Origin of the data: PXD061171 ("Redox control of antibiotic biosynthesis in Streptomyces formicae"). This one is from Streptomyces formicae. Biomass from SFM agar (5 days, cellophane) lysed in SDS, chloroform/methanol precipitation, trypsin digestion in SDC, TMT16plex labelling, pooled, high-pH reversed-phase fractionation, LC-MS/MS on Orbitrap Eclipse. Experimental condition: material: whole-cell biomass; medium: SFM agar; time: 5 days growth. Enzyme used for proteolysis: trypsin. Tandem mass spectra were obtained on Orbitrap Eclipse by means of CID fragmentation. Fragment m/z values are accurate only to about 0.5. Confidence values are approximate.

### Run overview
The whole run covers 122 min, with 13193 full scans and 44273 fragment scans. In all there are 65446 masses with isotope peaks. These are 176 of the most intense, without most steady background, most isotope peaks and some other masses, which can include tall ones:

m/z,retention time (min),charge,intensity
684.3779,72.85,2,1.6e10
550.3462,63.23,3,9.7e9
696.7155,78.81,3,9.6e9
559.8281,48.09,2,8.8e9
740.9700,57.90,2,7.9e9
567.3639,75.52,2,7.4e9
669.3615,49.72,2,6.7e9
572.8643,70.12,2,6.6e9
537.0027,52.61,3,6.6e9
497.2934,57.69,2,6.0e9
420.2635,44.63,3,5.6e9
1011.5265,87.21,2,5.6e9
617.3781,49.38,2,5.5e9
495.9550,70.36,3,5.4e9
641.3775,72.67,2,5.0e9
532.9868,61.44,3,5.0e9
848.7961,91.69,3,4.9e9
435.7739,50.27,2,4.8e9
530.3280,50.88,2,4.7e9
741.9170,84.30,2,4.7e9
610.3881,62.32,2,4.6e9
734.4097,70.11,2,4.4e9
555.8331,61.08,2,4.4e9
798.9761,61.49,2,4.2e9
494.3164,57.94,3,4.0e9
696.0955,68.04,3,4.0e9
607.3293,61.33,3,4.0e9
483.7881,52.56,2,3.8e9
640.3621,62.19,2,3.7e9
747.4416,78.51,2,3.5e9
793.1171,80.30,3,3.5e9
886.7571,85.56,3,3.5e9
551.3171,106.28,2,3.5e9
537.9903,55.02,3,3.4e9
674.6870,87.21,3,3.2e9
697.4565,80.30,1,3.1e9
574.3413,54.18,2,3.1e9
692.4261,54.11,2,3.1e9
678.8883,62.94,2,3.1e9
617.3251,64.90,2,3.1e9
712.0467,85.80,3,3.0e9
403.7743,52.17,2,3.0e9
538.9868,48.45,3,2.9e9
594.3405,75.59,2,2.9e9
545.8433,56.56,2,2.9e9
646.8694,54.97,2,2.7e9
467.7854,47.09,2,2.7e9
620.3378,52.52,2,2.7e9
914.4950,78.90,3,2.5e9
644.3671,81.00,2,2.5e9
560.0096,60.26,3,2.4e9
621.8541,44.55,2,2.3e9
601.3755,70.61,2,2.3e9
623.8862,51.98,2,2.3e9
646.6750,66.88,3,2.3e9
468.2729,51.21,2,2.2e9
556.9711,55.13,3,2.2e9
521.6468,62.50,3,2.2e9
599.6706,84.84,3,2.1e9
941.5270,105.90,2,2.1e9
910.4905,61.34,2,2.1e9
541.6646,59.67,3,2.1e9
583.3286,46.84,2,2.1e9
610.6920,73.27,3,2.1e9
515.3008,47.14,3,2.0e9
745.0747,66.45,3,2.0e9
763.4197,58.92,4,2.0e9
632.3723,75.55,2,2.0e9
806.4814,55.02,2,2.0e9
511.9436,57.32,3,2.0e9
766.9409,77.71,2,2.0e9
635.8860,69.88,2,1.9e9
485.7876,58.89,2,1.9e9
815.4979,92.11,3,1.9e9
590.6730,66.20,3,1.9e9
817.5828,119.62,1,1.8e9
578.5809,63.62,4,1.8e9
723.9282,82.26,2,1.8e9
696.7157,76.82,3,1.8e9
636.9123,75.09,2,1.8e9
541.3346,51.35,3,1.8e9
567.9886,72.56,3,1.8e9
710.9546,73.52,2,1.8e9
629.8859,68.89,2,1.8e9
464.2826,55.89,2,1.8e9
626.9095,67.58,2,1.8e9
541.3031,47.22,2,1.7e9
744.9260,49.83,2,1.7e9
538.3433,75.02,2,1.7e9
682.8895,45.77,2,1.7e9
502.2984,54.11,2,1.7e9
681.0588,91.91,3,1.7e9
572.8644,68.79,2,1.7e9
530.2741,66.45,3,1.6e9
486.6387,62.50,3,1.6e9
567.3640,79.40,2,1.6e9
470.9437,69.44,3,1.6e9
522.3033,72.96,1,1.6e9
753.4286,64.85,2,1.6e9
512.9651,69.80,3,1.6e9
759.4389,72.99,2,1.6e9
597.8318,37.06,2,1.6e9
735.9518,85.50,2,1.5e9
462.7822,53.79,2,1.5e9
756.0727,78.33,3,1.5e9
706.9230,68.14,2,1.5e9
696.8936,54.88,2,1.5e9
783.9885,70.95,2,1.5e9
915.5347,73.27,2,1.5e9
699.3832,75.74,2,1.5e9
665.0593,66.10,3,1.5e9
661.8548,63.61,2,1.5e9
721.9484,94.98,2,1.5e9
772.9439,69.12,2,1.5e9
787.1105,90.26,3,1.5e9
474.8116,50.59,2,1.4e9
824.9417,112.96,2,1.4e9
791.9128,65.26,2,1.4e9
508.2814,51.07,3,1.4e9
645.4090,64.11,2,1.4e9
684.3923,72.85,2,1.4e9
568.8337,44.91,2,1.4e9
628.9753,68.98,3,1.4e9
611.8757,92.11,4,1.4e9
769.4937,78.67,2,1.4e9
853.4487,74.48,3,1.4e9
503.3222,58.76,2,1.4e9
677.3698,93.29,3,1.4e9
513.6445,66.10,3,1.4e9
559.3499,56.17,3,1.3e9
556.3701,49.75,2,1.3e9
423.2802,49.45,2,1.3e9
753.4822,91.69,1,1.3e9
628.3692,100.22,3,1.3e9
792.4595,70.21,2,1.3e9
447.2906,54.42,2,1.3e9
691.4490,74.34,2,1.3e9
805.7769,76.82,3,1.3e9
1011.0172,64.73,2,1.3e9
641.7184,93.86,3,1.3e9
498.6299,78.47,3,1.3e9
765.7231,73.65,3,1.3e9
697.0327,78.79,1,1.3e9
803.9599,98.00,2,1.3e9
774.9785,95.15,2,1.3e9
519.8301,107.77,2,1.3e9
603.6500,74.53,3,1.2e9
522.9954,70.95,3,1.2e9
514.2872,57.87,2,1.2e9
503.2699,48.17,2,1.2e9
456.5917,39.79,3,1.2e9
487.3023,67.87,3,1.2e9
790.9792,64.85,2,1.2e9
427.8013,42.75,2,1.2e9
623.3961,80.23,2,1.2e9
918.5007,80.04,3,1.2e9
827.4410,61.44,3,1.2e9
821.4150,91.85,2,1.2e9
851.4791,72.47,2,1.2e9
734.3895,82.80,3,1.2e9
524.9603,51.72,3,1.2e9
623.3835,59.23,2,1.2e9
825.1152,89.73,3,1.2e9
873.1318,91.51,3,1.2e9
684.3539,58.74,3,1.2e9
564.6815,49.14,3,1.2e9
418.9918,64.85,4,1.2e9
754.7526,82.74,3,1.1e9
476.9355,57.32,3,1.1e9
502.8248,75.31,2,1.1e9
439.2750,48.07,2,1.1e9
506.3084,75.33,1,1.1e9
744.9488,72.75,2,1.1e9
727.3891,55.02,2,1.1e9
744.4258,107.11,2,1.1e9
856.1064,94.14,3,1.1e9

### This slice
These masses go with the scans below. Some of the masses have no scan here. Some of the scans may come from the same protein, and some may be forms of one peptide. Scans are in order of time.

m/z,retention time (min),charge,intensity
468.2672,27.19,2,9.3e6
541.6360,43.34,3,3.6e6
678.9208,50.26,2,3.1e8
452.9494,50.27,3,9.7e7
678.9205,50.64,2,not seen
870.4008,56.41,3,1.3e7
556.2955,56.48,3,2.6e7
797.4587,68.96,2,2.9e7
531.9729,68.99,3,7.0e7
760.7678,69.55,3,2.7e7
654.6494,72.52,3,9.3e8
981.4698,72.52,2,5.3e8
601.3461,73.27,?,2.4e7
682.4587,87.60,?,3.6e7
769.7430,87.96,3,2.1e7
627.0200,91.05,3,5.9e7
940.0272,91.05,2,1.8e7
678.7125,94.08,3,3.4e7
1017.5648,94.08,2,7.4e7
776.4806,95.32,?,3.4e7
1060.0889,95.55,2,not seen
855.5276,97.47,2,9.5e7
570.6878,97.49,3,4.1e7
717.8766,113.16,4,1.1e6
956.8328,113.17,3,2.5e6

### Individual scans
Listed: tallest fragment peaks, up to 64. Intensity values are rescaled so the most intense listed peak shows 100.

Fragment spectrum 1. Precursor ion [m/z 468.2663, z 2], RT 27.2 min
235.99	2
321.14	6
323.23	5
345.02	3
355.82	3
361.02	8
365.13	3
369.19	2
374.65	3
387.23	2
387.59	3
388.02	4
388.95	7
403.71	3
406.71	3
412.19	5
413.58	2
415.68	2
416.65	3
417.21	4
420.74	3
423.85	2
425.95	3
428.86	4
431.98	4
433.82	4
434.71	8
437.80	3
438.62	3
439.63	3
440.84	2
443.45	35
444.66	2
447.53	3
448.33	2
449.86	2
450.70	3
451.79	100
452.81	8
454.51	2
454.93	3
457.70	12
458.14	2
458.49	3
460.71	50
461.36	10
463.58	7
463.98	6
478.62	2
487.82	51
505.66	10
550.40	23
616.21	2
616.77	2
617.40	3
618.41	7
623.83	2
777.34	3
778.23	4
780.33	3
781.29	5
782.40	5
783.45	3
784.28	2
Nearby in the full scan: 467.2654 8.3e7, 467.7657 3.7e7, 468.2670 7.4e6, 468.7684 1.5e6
Candidate: no reliable match

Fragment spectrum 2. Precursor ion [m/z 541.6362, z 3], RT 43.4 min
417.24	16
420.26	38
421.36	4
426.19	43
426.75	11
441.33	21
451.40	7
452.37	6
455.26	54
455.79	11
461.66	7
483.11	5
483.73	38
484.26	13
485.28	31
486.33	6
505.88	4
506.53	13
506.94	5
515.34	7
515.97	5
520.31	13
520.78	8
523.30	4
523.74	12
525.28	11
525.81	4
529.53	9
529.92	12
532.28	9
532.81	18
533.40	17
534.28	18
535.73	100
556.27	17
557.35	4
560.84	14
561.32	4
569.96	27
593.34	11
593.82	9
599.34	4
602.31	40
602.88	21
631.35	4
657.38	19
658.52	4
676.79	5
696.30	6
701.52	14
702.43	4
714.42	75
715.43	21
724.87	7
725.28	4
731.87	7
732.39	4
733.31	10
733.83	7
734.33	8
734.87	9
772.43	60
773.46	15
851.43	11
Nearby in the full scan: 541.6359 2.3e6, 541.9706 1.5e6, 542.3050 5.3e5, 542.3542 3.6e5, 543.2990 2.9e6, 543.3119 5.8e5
Candidate: (tmtpro)-DLPAAHGTAPAAAR
Conf.: confident, 99%
Other candidates: none
Fragment assignments: b1 = 420.26, b1 M+1 = 421.36, y9²⁺ = 426.19, b6²⁺ = 455.26, b7²⁺ = 483.73, y5 = 485.28, y5 M+1 = 486.33, b2-H2O = 515.34, b2 = 533.40, b8²⁺ = 534.28, precursor-H2O³⁺ = 535.73, y6 = 556.27, y6 M+1 = 557.35, b9-H2O²⁺ = 560.84, b9²⁺ = 569.96, y13²⁺ or a3 = 602.31, y7 = 657.38, y7 M+1 = 658.52, b4 = 701.52, b4 M+1 = 702.43, y8 = 714.42, y8 M+1 = 715.43, b13²⁺ = 724.87, b5 = 772.43, b5 M+1 = 773.46, y9 = 851.43

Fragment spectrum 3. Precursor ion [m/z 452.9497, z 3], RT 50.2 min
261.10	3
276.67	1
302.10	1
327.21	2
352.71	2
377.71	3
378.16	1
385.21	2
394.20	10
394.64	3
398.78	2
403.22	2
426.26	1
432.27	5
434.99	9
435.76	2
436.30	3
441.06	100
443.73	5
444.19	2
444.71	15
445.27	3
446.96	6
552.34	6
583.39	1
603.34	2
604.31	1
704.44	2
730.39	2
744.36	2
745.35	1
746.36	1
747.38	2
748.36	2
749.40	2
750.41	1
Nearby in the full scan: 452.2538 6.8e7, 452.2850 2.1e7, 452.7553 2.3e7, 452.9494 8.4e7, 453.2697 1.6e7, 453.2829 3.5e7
Candidate: (tmtpro)-NLATTTK(tmtpro)
Conf.: fairly confident, 90%
Other candidates: none
Fragment assignments: b4²⁺ = 352.71, y4²⁺ = 377.71, b5-H2O²⁺ = 394.20, b5²⁺ = 403.22, b6-H2O²⁺ = 444.71, y2 = 552.34, b3 = 603.34, b3 M+1 = 604.31

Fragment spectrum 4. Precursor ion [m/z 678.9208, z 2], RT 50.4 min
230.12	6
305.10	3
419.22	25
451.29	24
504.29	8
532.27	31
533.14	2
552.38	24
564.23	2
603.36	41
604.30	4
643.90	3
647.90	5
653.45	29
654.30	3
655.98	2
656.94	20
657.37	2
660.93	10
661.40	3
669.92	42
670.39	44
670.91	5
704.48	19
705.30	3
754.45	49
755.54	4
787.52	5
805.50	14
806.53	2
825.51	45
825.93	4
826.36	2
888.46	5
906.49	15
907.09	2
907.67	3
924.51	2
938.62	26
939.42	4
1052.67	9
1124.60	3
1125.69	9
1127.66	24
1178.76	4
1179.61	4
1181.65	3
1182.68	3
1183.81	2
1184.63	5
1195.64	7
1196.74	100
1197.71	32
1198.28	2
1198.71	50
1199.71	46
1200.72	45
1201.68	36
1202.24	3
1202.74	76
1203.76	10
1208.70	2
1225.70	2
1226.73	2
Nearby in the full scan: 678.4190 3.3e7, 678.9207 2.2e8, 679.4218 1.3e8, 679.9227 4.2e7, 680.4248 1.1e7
Candidate: (tmtpro)-NLATTTK(tmtpro)
Conf.: confident, 99%
Other candidates: none
Fragment assignments: b1 = 419.22, y1 = 451.29, a2 = 504.29, b2 = 532.27, b2 M+1 = 533.14, y2 = 552.38, b3 = 603.36, b3 M+1 = 604.30, y3 = 653.45, y3 M+1 = 654.30, precursor-H2O²⁺ = 670.39, b4 = 704.48, b4 M+1 = 705.30, y4 = 754.45, y4 M+1 = 755.54, b5-H2O = 787.52, b5 = 805.50, b5 M+1 = 806.53, y5 = 825.51, b6-H2O = 888.46, b6 = 906.49, y6 = 938.62

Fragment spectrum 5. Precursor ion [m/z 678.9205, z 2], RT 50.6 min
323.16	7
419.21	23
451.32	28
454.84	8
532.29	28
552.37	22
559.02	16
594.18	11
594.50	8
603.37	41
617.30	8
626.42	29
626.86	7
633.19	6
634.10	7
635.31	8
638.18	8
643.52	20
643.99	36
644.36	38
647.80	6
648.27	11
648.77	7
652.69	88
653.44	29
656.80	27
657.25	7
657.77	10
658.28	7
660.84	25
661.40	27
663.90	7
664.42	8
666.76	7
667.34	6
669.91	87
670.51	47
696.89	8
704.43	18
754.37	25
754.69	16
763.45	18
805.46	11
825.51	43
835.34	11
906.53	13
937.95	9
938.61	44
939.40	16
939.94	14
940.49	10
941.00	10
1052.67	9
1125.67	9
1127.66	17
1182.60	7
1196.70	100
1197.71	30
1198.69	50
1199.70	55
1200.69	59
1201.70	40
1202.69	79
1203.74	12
Same precursor as scan 4 and at about the same time. Recurring here: scan 4's b5, b6, y1, y2, y3, y4, y5 and y6.
Candidate: (tmtpro)-NLATTTK(tmtpro)
Conf.: confident, 99%
Other candidates: none
Fragment assignments: b1 = 419.21, y1 = 451.32, b2 = 532.29, y2 = 552.37, b3 = 603.37, y3-H2O = 635.31, y3 = 653.44, precursor-H2O²⁺ = 669.91, b4 = 704.43, y4 = 754.37, b5 = 805.46, y5 = 825.51, b6 = 906.53, y6 = 938.61

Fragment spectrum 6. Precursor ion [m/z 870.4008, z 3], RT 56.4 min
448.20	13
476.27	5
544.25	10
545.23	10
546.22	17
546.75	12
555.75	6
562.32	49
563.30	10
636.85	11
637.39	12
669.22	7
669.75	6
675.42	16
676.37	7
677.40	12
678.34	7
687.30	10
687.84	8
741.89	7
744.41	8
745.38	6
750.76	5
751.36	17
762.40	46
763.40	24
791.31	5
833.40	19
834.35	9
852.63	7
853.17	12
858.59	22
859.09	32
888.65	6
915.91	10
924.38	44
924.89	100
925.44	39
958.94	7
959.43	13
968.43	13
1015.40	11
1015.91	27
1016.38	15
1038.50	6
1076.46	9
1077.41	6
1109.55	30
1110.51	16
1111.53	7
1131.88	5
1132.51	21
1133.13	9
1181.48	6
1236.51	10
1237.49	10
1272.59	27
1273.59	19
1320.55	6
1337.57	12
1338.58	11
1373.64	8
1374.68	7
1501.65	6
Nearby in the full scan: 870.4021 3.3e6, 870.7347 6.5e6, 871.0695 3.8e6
Candidate: (tmtpro)-TASLNC(cam)SAYTC(cam)DQASLNTDGR
Conf.: confident, 99%
Other candidates: none
Fragment assignments: y4 = 448.20, b6²⁺ = 476.27, y5-H2O = 544.25, y5 = 562.32, y5 M+1 = 563.30, b9²⁺ = 636.85, y12²⁺ = 669.22, y6 = 675.42, y6 M+1 = 676.37, b4 = 677.40, b10²⁺ = 687.30, y13-H2O²⁺ = 741.89, y7-H2O = 744.41, y13²⁺ = 750.76, y7 = 762.40, y7 M+1 = 763.40, b5 = 791.31, y8 = 833.40, y8 M+1 = 834.35, b14²⁺ = 924.89, b15-H2O²⁺ = 958.94, b15²⁺ = 968.43, b7 = 1038.50, y10 = 1076.46, y10 M+1 = 1077.41, b8 = 1109.55, b8 M+1 = 1110.51, b18²⁺ = 1132.51, y11 = 1236.51, b9 = 1272.59, b9 M+1 = 1273.59, y12-NH3 = 1320.55, y12 = 1337.57, y12 M+1 = 1338.58, b10 = 1373.64, b10 M+1 = 1374.68

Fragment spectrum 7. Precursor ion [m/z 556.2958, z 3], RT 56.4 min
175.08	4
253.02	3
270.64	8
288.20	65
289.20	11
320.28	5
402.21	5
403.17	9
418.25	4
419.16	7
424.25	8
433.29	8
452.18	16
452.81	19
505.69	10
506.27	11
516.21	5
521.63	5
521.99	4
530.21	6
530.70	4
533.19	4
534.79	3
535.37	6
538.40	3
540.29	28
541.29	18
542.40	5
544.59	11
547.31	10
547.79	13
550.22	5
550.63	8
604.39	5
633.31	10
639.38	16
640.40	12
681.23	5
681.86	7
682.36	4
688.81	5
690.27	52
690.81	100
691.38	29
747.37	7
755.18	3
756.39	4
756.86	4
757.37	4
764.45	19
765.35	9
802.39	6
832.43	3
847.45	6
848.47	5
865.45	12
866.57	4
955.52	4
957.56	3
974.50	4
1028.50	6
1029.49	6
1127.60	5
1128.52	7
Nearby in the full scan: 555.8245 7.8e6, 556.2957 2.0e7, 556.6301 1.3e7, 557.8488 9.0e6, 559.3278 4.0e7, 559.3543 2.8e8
Candidate: (tmtpro)-LSGSDTYVHDIR
Conf.: confident, 99%
Other candidates: none
Fragment assignments: y1 = 175.08, y4²⁺ = 270.64, y2 = 288.20, y5²⁺ = 320.28, y3 = 403.17, b1 = 418.25, b6-H2O²⁺ = 424.25, b6²⁺ = 433.29, y7²⁺ = 452.18, b7-H2O²⁺ = 505.69, y4 = 540.29, b9²⁺ = 633.31, y5 = 639.38, b10²⁺ = 690.81, b5 = 764.45, b5 M+1 = 765.35, y6 = 802.39, b6-H2O = 847.45, b6 = 865.45, b6 M+1 = 866.57, b7 = 1028.50, b8 = 1127.60

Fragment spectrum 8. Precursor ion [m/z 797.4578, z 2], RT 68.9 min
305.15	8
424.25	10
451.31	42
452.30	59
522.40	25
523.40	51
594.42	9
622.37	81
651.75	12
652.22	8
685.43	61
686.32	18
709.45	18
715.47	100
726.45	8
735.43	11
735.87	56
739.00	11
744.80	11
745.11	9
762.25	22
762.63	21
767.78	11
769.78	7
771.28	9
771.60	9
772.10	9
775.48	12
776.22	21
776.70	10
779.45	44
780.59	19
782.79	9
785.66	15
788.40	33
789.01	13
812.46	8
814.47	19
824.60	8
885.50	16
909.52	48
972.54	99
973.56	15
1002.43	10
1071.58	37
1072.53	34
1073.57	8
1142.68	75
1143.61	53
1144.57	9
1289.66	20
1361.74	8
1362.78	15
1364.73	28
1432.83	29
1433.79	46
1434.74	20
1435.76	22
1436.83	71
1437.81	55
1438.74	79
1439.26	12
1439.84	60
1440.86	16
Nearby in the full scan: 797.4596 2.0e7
Candidate: (tmtpro)-FAVSAEYAK(tmtpro)
Conf.: confident, 99%
Other candidates: none
Fragment assignments: a1 = 424.25, y1 = 451.31, b1 = 452.30, y2 = 522.40, b2 = 523.40, a3 = 594.42, b3 = 622.37, y3 = 685.43, y3 M+1 = 686.32, b4 = 709.45, precursor-H2O²⁺ = 788.40, y4 = 814.47, y5 = 885.50, b6 = 909.52, y6 = 972.54, y6 M+1 = 973.56, y7 = 1071.58, y8 = 1142.68

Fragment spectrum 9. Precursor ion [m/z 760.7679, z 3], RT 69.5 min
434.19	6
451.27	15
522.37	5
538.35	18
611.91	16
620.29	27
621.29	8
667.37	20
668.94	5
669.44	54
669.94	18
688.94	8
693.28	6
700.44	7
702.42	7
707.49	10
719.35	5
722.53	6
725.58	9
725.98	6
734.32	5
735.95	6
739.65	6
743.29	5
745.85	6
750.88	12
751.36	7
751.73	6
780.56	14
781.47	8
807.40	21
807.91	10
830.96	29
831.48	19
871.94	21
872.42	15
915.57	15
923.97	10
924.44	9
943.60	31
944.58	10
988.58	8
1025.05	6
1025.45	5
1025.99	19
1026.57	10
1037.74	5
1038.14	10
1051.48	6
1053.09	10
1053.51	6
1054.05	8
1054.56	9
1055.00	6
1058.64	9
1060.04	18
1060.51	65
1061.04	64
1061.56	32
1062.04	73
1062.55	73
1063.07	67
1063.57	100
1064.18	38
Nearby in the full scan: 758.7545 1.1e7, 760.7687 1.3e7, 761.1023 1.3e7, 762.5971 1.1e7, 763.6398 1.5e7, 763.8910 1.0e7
Candidate: (tmtpro)-EADVAK(tmtpro)DYLESK(tmtpro)
Conf.: confident, 99%
Other candidates: none
Fragment assignments: y1 = 451.27, y2 = 538.35, b6²⁺ = 611.91, b3 = 620.29, b3 M+1 = 621.29, y3 = 667.37, b7²⁺ = 669.44, b4 = 719.35, y7²⁺ = 745.85, b8²⁺ = 750.88, y4 = 780.56, b9²⁺ = 807.40, y9²⁺ = 830.96, b10²⁺ = 871.94, y11²⁺ = 923.97, y5 = 943.60, y5 M+1 = 944.58, y6 = 1058.64

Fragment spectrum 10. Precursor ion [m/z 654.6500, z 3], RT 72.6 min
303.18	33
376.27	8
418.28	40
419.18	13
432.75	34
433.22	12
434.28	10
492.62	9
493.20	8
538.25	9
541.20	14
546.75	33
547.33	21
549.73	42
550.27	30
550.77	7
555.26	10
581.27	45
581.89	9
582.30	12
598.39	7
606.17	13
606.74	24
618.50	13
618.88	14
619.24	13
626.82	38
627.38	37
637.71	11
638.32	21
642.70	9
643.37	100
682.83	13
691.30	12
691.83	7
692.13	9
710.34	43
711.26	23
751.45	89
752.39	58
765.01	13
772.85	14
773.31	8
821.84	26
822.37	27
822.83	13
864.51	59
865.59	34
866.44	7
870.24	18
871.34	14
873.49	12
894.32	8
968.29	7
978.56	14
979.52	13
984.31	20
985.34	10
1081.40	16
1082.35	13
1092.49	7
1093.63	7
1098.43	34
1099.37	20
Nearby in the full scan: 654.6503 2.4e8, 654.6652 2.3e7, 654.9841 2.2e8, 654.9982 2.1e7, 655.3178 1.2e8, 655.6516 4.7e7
Candidate: (tmtpro)-EFGLLNNC(cam)EYDQR
Conf.: confident, 99%
Other candidates: none
Fragment assignments: y2 = 303.18, y3 = 418.28, y3 M+1 = 419.18, y7²⁺ = 492.62, b7²⁺ = 546.75, y8²⁺ = 549.73, y4 = 581.27, y9²⁺ = 606.74, b8²⁺ = 626.82, b3 = 638.32, y11²⁺ or b9²⁺ = 691.30, y5 = 710.34, y5 M+1 = 711.26, b4 = 751.45, y12²⁺ = 765.01, b10²⁺ = 772.85, b5 = 864.51, b5 M+1 = 865.59, y6 = 870.24, b12²⁺ = 894.32, b6 = 978.56, y7 = 984.31, y7 M+1 = 985.34, y8-NH3 = 1081.40, y8-NH3 M+1 = 1082.35, b7 = 1092.49, y8 = 1098.43, y8 M+1 = 1099.37

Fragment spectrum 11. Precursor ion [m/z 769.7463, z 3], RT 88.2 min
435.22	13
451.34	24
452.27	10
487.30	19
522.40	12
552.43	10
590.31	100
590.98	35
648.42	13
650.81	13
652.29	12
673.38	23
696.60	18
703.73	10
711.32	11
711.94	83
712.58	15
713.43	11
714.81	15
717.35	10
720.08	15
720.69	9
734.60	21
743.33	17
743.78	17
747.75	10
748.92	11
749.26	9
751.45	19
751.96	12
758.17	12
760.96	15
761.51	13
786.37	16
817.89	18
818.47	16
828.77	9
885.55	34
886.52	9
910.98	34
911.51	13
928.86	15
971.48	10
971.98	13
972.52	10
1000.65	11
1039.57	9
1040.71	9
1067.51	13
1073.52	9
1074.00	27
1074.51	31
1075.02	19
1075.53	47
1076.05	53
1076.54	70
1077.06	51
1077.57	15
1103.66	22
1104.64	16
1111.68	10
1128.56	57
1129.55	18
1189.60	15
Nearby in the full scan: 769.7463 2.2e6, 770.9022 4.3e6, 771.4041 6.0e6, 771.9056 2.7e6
Candidate: (tmtpro)-VLRDFEDQDVLGELAQR
Conf.: confident, 99%
Other candidates: none
Fragment assignments: y4 = 487.30, b7²⁺ = 590.31, y6 = 673.38, b9²⁺ = 711.94, b10²⁺ = 761.51, y7 = 786.37, y14²⁺ or b11²⁺ = 817.89, y8 = 885.55, y8 M+1 = 886.52, b13²⁺ = 910.98, y10 = 1128.56, y10 M+1 = 1129.55

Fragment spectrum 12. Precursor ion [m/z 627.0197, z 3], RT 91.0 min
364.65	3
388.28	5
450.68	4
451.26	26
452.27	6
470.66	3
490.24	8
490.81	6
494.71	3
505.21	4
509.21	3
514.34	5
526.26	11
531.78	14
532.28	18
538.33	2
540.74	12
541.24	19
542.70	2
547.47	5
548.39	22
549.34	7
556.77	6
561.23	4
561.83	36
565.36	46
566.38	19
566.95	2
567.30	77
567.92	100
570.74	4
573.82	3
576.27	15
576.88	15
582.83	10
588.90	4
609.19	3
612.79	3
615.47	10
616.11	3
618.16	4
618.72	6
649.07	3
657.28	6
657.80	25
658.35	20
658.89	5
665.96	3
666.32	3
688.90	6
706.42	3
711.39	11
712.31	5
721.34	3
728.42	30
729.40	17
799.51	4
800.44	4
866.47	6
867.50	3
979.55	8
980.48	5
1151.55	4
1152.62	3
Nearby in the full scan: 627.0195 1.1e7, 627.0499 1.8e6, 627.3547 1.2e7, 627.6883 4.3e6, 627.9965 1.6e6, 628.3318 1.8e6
Candidate: (tmtpro)-ALDDFLTAYNK(tmtpro)
Conf.: confident, 99%
Other candidates: none
Fragment assignments: y1 = 451.26, y1 M+1 = 452.27, b7-H2O²⁺ = 531.78, b7²⁺ = 541.24, y2-NH3 = 548.39, y2-NH3 M+1 = 549.34, y2 = 565.36, y2 M+1 = 566.38, b8-H2O²⁺ = 567.30, b8²⁺ or a3 = 576.27, b9²⁺ = 657.80, y3-NH3 = 711.39, y3-NH3 M+1 = 712.31, y3 = 728.42, y3 M+1 = 729.40, y4 = 799.51, b5 = 866.47, b5 M+1 = 867.50, b6 = 979.55, b6 M+1 = 980.48, b8 = 1151.55, b8 M+1 = 1152.62

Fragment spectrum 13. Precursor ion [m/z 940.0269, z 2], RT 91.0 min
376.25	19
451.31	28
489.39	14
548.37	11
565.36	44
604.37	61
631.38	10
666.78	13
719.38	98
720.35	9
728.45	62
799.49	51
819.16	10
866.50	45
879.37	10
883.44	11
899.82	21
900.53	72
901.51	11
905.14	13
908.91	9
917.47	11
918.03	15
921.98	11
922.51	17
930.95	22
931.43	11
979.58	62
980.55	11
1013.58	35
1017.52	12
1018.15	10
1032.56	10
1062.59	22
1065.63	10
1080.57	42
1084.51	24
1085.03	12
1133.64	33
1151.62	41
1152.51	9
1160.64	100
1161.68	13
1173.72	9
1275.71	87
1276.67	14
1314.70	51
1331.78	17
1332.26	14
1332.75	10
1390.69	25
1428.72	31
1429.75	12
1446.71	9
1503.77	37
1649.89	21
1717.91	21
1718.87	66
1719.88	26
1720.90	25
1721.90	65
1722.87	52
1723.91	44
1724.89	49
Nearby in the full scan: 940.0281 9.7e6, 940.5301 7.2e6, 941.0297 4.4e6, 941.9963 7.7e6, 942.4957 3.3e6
Same neutral mass as scan 12, at another charge and at about the same time. The peaks in common include scan 12's b5, b6, b8, y1, y2, y3 and y4.
Candidate: (tmtpro)-ALDDFLTAYNK(tmtpro)
Conf.: confident, 99%
Other candidates: none
Fragment assignments: b1 = 376.25, y1 = 451.31, b2 = 489.39, y2-NH3 = 548.37, y2 = 565.36, b3 = 604.37, b4 = 719.38, b4 M+1 = 720.35, y3 = 728.45, y4 = 799.49, b5 = 866.50, y5-NH3 = 883.44, y5 = 900.53, y5 M+1 = 901.51, precursor-H2O²⁺ = 930.95, b6 = 979.58, b6 M+1 = 980.55, y6 = 1013.58, b7-H2O = 1062.59, b7 = 1080.57, b8-H2O = 1133.64, b8 = 1151.62, b8 M+1 = 1152.51, y7 = 1160.64, y7 M+1 = 1161.68, y8 = 1275.71, y8 M+1 = 1276.67, b9 = 1314.70, y9 = 1390.69, b10 = 1428.72, b10 M+1 = 1429.75, y10 = 1503.77

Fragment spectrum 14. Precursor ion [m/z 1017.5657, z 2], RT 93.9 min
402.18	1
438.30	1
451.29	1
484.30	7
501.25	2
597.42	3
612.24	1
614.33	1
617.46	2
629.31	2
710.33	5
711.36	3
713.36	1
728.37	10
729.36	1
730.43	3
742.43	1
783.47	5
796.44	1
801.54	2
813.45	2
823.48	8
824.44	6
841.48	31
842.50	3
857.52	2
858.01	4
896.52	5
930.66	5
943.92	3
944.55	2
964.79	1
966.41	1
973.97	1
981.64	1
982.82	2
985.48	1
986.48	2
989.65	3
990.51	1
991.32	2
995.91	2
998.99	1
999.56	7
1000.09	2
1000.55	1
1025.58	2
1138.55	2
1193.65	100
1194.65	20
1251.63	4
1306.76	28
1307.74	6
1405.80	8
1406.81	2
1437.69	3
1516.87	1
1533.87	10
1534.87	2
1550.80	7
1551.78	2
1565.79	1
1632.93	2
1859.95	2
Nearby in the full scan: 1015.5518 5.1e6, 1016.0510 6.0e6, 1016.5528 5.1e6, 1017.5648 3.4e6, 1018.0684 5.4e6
Candidate: TGDQVQVIPAELGELPVLR
Conf.: confident, 99%
Other candidates: none
Fragment assignments: b4 = 402.18, y4 = 484.30, b5 = 501.25, y5 = 597.42, b6-NH3 = 612.24, b6 = 629.31, b7-H2O = 710.33, b7 = 728.37, b7 M+1 = 729.36, y7 = 783.47, a8 = 813.45, b8-H2O = 823.48, b8 = 841.48, b8 M+1 = 842.50, y8 = 896.52, b11 = 1138.55, y11 = 1193.65, y11 M+1 = 1194.65, b12 = 1251.63, y12 = 1306.76, y12 M+1 = 1307.74, y13 = 1405.80, y13 M+1 = 1406.81, b14 = 1437.69, y14 = 1533.87, y14 M+1 = 1534.87, b15 = 1550.80, b15 M+1 = 1551.78

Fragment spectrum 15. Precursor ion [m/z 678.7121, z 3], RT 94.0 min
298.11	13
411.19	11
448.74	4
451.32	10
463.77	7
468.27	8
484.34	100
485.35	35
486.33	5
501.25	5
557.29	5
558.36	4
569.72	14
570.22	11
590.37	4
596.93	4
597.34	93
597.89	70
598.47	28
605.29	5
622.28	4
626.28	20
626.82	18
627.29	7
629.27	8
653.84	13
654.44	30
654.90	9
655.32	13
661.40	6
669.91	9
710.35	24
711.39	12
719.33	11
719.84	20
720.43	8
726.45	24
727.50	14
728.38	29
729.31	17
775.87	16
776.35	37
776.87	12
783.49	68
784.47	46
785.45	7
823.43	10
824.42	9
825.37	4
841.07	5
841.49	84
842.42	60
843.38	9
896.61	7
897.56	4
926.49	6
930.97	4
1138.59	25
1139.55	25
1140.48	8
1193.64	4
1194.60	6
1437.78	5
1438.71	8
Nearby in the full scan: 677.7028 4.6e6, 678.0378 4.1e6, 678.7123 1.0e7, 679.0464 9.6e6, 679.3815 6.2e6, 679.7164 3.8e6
Same neutral mass as scan 14, at another charge and at about the same time. The peaks in common include that scan's b7, b8, b11, b14, y4, y7, y8 and y11.
Candidate: TGDQVQVIPAELGELPVLR
Conf.: confident, 99%
Other candidates: none
Fragment assignments: y8²⁺ = 448.74, y4 = 484.34, y4 M+1 = 485.35, b5 = 501.25, b11²⁺ = 569.72, y5 or y11²⁺ = 597.34, b12²⁺ = 626.28, b6 = 629.27, y12²⁺ = 653.84, b7-H2O or b14-H2O²⁺ = 710.35, b14²⁺ = 719.84, y6 = 726.45, y6 M+1 = 727.50, b7 = 728.38, b7 M+1 = 729.31, b15²⁺ = 776.35, y7 = 783.49, b8-H2O = 823.43, b8 = 841.49, y8 = 896.61, y8 M+1 = 897.56, b18²⁺ = 930.97, b11 = 1138.59, y11 = 1193.64, b14 = 1437.78

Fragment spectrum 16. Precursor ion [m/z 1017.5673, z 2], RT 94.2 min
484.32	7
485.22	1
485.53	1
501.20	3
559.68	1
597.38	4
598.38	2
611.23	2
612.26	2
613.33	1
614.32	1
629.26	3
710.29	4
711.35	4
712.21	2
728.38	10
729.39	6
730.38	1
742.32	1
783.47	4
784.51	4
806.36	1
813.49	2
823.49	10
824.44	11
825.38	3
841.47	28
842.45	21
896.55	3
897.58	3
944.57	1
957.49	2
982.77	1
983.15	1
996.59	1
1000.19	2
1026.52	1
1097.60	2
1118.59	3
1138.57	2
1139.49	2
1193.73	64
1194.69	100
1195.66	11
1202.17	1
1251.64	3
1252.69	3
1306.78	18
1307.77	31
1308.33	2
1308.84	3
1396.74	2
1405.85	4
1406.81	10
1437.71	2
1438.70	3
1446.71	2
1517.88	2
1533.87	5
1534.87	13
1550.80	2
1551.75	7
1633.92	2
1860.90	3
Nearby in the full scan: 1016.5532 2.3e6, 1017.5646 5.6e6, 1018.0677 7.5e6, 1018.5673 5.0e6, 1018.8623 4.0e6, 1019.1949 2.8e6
Same precursor as scan 14 and at about the same time. Recurring here: scan 14's b15, y4, y5, y7, y8, y11, y12 and y13.
Candidate: TGDQVQVIPAELGELPVLR
Conf.: confident, 99%
Other candidates: none
Fragment assignments: y4 = 484.32, y4 M+1 = 485.22, b5 = 501.20, y5 = 597.38, y5 M+1 = 598.38, b6-H2O = 611.23, b6-NH3 = 612.26, b6-NH3 M+1 = 613.33, b6 = 629.26, b7-H2O = 710.29, b7-NH3 = 711.35, b7-NH3 M+1 = 712.21, b7 = 728.38, b7 M+1 = 729.39, y7 = 783.47, a8 = 813.49, b8-H2O = 823.49, b8-NH3 = 824.44, b8-NH3 M+1 = 825.38, b8 = 841.47, y8 = 896.55, b11 = 1138.57, y11 = 1193.73, b12 = 1251.64, y12 = 1306.78, y13 = 1405.85, b14 = 1437.71, b15 = 1550.80

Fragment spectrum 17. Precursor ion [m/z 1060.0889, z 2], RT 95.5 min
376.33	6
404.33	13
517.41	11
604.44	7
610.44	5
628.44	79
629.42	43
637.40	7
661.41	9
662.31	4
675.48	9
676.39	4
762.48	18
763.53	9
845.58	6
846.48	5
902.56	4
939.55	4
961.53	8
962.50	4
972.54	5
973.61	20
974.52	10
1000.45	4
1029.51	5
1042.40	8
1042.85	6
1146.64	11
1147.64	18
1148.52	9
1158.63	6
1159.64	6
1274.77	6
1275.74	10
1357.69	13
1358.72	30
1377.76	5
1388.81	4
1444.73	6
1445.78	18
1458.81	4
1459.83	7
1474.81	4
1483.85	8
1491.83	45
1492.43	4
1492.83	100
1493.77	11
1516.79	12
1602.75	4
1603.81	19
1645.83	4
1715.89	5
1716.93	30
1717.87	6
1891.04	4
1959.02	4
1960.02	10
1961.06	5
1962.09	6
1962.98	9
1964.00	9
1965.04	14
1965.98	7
Candidate: (tmtpro)-VLSASPLGEFADPVGLSR
Conf.: confident, 99%
Other candidates: none
Fragment assignments: a1 = 376.33, b1 = 404.33, b2 = 517.41, b3 = 604.44, y6-H2O = 610.44, y6 = 628.44, y6 M+1 = 629.42, b4 = 675.48, b4 M+1 = 676.39, b5 = 762.48, b5 M+1 = 763.53, y9 = 961.53, y9 M+1 = 962.50, b7 = 972.54, y11 = 1147.64, y11 M+1 = 1148.52, b9 = 1158.63, y13 = 1357.69, b11-H2O = 1358.72, y14 = 1444.73, b12-NH3 = 1474.81, b12 = 1491.83, y16 = 1602.75, y17 = 1715.89

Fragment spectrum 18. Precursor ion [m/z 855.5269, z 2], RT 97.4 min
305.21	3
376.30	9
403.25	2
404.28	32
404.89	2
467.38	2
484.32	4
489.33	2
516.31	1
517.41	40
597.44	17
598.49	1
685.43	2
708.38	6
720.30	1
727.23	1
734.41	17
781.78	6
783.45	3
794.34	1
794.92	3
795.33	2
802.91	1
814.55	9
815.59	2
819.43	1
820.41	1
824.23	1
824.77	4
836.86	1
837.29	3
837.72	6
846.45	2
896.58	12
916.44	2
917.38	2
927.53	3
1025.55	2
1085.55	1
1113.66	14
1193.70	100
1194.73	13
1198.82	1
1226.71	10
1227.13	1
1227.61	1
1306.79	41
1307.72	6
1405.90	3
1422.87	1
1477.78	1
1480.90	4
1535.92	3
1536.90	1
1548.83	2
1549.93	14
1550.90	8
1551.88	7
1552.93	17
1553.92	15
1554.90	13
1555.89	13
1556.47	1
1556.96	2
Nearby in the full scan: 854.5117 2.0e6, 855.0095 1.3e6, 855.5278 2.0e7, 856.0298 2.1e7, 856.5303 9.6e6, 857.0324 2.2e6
Relative to scan 15, this peptide measures about 324.08 Da lighter. Recurring here: scan 15's y4, y7, y8 and y11. Moved by the same mass: scan 15's b7 to 404.28 (b1 here), b8 to 517.41 (b2 here), b11 to 814.55 (b5 here), b14 to 1113.66 (b8 here).
Candidate: (tmtpro)-VIPAELGELPVLR
Conf.: confident, 99%
Other candidates: none
Fragment assignments: a1 = 376.30, b1 = 404.28, y4 = 484.32, a2 = 489.33, b2 = 517.41, y5 = 597.44, y5 M+1 = 598.49, b4 = 685.43, y6-H2O = 708.38, y7 = 783.45, b5 = 814.55, b5 M+1 = 815.59, precursor-H2O²⁺ = 846.45, y8 = 896.58, b6 = 927.53, y9 = 1025.55, b8 = 1113.66, y11 = 1193.70, y11 M+1 = 1194.73, b9 = 1226.71, y12 = 1306.79, y12 M+1 = 1307.72, b11-NH3 = 1405.90, b11 = 1422.87, b12 = 1535.92, b12 M+1 = 1536.90

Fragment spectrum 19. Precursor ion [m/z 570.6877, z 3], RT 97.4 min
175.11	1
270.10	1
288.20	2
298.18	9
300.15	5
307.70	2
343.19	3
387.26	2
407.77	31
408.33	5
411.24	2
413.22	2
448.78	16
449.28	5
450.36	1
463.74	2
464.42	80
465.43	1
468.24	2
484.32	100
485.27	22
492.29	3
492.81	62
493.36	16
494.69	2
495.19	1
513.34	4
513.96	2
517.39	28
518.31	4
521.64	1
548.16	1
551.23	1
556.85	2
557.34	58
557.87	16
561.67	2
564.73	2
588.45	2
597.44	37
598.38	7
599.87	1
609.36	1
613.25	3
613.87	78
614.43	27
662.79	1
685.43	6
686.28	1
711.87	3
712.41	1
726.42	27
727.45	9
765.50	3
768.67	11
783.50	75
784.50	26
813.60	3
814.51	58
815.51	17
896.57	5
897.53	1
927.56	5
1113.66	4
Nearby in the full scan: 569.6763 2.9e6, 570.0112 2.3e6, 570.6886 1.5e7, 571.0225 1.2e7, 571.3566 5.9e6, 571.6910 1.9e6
Same neutral mass as scan 18, at another charge and at about the same time. The peaks in common include scan 18's b4, b5, b6, b8, y4, y5, y7 and y8.
Candidate: (tmtpro)-VIPAELGELPVLR
Conf.: confident, 99%
Other candidates: none
Fragment assignments: y2 = 288.20, b3²⁺ = 307.70, b5²⁺ = 407.77, y8²⁺ = 448.78, b6²⁺ = 464.42, y4 = 484.32, y4 M+1 = 485.27, b7²⁺ = 492.81, y9²⁺ = 513.34, b2 = 517.39, b2 M+1 = 518.31, b8²⁺ = 557.34, precursor-H2O³⁺ = 564.73, y5 = 597.44, y5 M+1 = 598.38, b9²⁺ = 613.87, b3 = 614.43, b4 = 685.43, b4 M+1 = 686.28, b11²⁺ = 711.87, y6 = 726.42, y6 M+1 = 727.45, y7-H2O = 765.50, b12²⁺ = 768.67, y7 = 783.50, y7 M+1 = 784.50, b5 = 814.51, b5 M+1 = 815.51, y8 = 896.57, y8 M+1 = 897.53, b6 = 927.56, b8 = 1113.66

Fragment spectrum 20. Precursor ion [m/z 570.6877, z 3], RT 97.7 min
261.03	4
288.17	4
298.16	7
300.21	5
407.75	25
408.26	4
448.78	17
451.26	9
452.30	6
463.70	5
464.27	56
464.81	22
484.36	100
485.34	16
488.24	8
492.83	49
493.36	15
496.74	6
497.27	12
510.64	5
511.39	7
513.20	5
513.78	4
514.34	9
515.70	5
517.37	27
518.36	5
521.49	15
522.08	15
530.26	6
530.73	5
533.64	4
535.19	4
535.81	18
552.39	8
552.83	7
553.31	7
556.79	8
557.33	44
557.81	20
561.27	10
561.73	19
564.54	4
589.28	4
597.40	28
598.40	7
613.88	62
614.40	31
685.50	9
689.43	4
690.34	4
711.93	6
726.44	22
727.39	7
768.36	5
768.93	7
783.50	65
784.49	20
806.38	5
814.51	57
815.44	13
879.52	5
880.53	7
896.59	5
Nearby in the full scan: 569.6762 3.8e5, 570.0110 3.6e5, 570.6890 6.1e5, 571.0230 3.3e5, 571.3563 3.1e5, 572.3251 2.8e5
The same precursor as scan 19 and at about the same time. The peaks in common include that scan's b11²⁺, y2, y4, y5, y6, y7, y8 and y8²⁺.
Candidate: (tmtpro)-VIPAELGELPVLR
Conf.: confident, 99%
Other candidates: none
Fragment assignments: y2 = 288.17, b5²⁺ = 407.75, y8²⁺ = 448.78, b6²⁺ = 464.27, y4 = 484.36, y4 M+1 = 485.34, b7²⁺ = 492.83, b2 = 517.37, b2 M+1 = 518.36, b8²⁺ = 557.33, y5 = 597.40, y5 M+1 = 598.40, b9²⁺ = 613.88, b3 = 614.40, b4 = 685.50, b11²⁺ = 711.93, y6 = 726.44, y6 M+1 = 727.39, y7 = 783.50, y7 M+1 = 784.49, b5 = 814.51, b5 M+1 = 815.44, y8 = 896.59

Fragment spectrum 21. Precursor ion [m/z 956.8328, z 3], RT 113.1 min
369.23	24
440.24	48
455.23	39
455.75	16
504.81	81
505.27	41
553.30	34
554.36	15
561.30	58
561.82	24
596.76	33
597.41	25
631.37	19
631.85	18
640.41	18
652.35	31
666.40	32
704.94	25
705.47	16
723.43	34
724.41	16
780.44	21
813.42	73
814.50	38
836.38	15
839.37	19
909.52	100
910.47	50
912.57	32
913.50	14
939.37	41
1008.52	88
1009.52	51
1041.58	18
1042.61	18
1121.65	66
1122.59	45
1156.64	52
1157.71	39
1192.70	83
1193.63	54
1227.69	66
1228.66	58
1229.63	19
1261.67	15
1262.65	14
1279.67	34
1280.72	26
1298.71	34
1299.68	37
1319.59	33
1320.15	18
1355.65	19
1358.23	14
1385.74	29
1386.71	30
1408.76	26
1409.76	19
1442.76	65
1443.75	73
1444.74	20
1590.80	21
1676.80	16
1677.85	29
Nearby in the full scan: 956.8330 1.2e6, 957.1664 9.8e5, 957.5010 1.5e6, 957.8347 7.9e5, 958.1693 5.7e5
Candidate: (tmtpro)-EFAAGEVLASFGSAADEVFLLAHGR
Conf.: confident, 99%
Other candidates: none
Fragment assignments: y3 = 369.23, y4 = 440.24, y5 = 553.30, y5 M+1 = 554.36, b10²⁺ = 640.41, b3 = 652.35, y6 = 666.40, b4-H2O = 705.47, b4 = 723.43, b4 M+1 = 724.41, b5 = 780.44, y7 = 813.42, y7 M+1 = 814.50, y16²⁺ = 839.37, b6 = 909.52, b6 M+1 = 910.47, y8 = 912.57, y8 M+1 = 913.50, b7 = 1008.52, b7 M+1 = 1009.52, y9 = 1041.58, b8 = 1121.65, b8 M+1 = 1122.59, y10 = 1156.64, y10 M+1 = 1157.71, b9 = 1192.70, b9 M+1 = 1193.63, y11 = 1227.69, y11 M+1 = 1228.66, b10-H2O = 1261.67, b10-H2O M+1 = 1262.65, b10 = 1279.67, b10 M+1 = 1280.72, y12 = 1298.71, b23²⁺ = 1319.59, y13 = 1385.74, y13 M+1 = 1386.71, b11-H2O = 1408.76, b11-H2O M+1 = 1409.76, y14 = 1442.76, y14 M+1 = 1443.75, y16 = 1676.80

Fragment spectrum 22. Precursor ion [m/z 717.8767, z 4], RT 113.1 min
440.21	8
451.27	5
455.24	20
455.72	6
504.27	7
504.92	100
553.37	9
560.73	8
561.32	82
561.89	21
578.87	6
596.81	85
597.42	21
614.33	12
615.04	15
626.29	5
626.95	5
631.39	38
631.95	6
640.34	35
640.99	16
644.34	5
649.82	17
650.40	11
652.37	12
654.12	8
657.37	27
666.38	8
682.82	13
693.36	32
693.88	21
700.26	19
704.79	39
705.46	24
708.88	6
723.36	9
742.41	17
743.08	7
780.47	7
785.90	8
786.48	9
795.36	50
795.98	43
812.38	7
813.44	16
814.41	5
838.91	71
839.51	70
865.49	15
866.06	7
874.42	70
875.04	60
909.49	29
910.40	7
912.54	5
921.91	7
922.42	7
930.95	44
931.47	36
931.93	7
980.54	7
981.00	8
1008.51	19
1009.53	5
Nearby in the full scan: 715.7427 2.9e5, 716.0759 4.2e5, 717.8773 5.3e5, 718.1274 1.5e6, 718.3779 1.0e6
The same neutral mass as scan 21, at another charge and at about the same time. Recurring here: that scan's b6, b7, y4, y5, y6, y7, y8 and y16²⁺.
Candidate: (tmtpro)-EFAAGEVLASFGSAADEVFLLAHGR
Conf.: confident, 99%
Other candidates: none
Fragment assignments: y4 = 440.21, y5 = 553.37, y11²⁺ = 614.33, y12²⁺ = 649.82, b3 = 652.37, y19³⁺ = 654.12, y6 = 666.38, y13²⁺ = 693.36, b4-H2O = 705.46, b4 = 723.36, b12²⁺ = 742.41, b5 = 780.47, b13²⁺ = 785.90, y15²⁺ or y7-H2O = 795.36, y7 = 813.44, y7 M+1 = 814.41, y16²⁺ = 838.91, y17²⁺ = 874.42, b6 = 909.49, b6 M+1 = 910.40, y8 = 912.54, y18²⁺ = 930.95, b7 = 1008.51, b7 M+1 = 1009.53

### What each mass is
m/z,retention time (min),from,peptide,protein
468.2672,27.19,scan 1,unassigned,-
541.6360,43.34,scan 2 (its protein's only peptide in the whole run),(tmtpro)-DLPAAHGTAPAAAR,Uncharacterized protein (A0A291QEQ5) (rests on one peptide)
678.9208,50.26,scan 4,(tmtpro)-NLATTTK(tmtpro),cAMP-binding proteins-catabolite gene activator and regulatory subunit of cAMP-dependent protein kinase (A0A291QFU9)
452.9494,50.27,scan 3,(tmtpro)-NLATTTK(tmtpro),cAMP-binding proteins-catabolite gene activator and regulatory subunit of cAMP-dependent protein kinase (A0A291QFU9)
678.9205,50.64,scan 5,(tmtpro)-NLATTTK(tmtpro),cAMP-binding proteins-catabolite gene activator and regulatory subunit of cAMP-dependent protein kinase (A0A291QFU9)
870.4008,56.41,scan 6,(tmtpro)-TASLNC(cam)SAYTC(cam)DQASLNTDGR,Uncharacterized protein (A0A291QJN8)
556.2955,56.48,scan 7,(tmtpro)-LSGSDTYVHDIR,Uncharacterized protein (A0A291QJN8)
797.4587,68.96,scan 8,(tmtpro)-FAVSAEYAK(tmtpro),L-proline glycine betaine binding ABC transporter protein ProX (A0A291QCY5)
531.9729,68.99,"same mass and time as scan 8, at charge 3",(tmtpro)-FAVSAEYAK(tmtpro),L-proline glycine betaine binding ABC transporter protein ProX (A0A291QCY5)
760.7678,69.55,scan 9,(tmtpro)-EADVAK(tmtpro)DYLESK(tmtpro),L-proline glycine betaine binding ABC transporter protein ProX (A0A291QCY5)
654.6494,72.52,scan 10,(tmtpro)-EFGLLNNC(cam)EYDQR,cAMP-binding proteins-catabolite gene activator and regulatory subunit of cAMP-dependent protein kinase (A0A291QFU9)
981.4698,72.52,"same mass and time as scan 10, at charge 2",(tmtpro)-EFGLLNNC(cam)EYDQR,cAMP-binding proteins-catabolite gene activator and regulatory subunit of cAMP-dependent protein kinase (A0A291QFU9)
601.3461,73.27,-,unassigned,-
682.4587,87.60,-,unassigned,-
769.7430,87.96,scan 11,(tmtpro)-VLRDFEDQDVLGELAQR,cAMP-binding proteins-catabolite gene activator and regulatory subunit of cAMP-dependent protein kinase (A0A291QFU9)
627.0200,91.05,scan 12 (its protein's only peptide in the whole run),(tmtpro)-ALDDFLTAYNK(tmtpro),DUF8094 domain-containing protein (A0A291Q727) (rests on one peptide)
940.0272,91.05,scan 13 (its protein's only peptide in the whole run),(tmtpro)-ALDDFLTAYNK(tmtpro),DUF8094 domain-containing protein (A0A291Q727) (rests on one peptide)
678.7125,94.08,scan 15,TGDQVQVIPAELGELPVLR,cAMP-binding proteins-catabolite gene activator and regulatory subunit of cAMP-dependent protein kinase (A0A291QFU9)
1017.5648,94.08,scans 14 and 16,TGDQVQVIPAELGELPVLR,cAMP-binding proteins-catabolite gene activator and regulatory subunit of cAMP-dependent protein kinase (A0A291QFU9)
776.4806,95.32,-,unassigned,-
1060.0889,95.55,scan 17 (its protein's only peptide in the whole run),(tmtpro)-VLSASPLGEFADPVGLSR,HTH tetR-type domain-containing protein (A0A291QG61) (rests on one peptide)
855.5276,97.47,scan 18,(tmtpro)-VIPAELGELPVLR,cAMP-binding proteins-catabolite gene activator and regulatory subunit of cAMP-dependent protein kinase (A0A291QFU9)
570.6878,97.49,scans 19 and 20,(tmtpro)-VIPAELGELPVLR,cAMP-binding proteins-catabolite gene activator and regulatory subunit of cAMP-dependent protein kinase (A0A291QFU9)
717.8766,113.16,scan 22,(tmtpro)-EFAAGEVLASFGSAADEVFLLAHGR,cAMP-binding proteins-catabolite gene activator and regulatory subunit of cAMP-dependent protein kinase (A0A291QFU9)
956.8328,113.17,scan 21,(tmtpro)-EFAAGEVLASFGSAADEVFLLAHGR,cAMP-binding proteins-catabolite gene activator and regulatory subunit of cAMP-dependent protein kinase (A0A291QFU9)

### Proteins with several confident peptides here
- Scans 3, 4, 5, 10, 11, 14, 15, 16, 18, 19, 20, 21 and 22: 6 peptides of cAMP-binding proteins-catabolite gene activator and regulatory subunit of cAMP-dependent protein kinase (KY5_5379, A0A291QFU9). These scans cover residues 25-31, 78-110, 115-139 and 304-316 of its 468 residues.
- Scans 6 and 7: 2 peptides of Uncharacterized protein (KY5_6637c, A0A291QJN8). These scans cover residues 154-174 and 272-283 of its 375 residues.
- Scans 8 and 9: 2 peptides of L-proline glycine betaine binding ABC transporter protein ProX (KY5_4464, A0A291QCY5). These scans cover residues 150-158 and 299-310 of its 316 residues.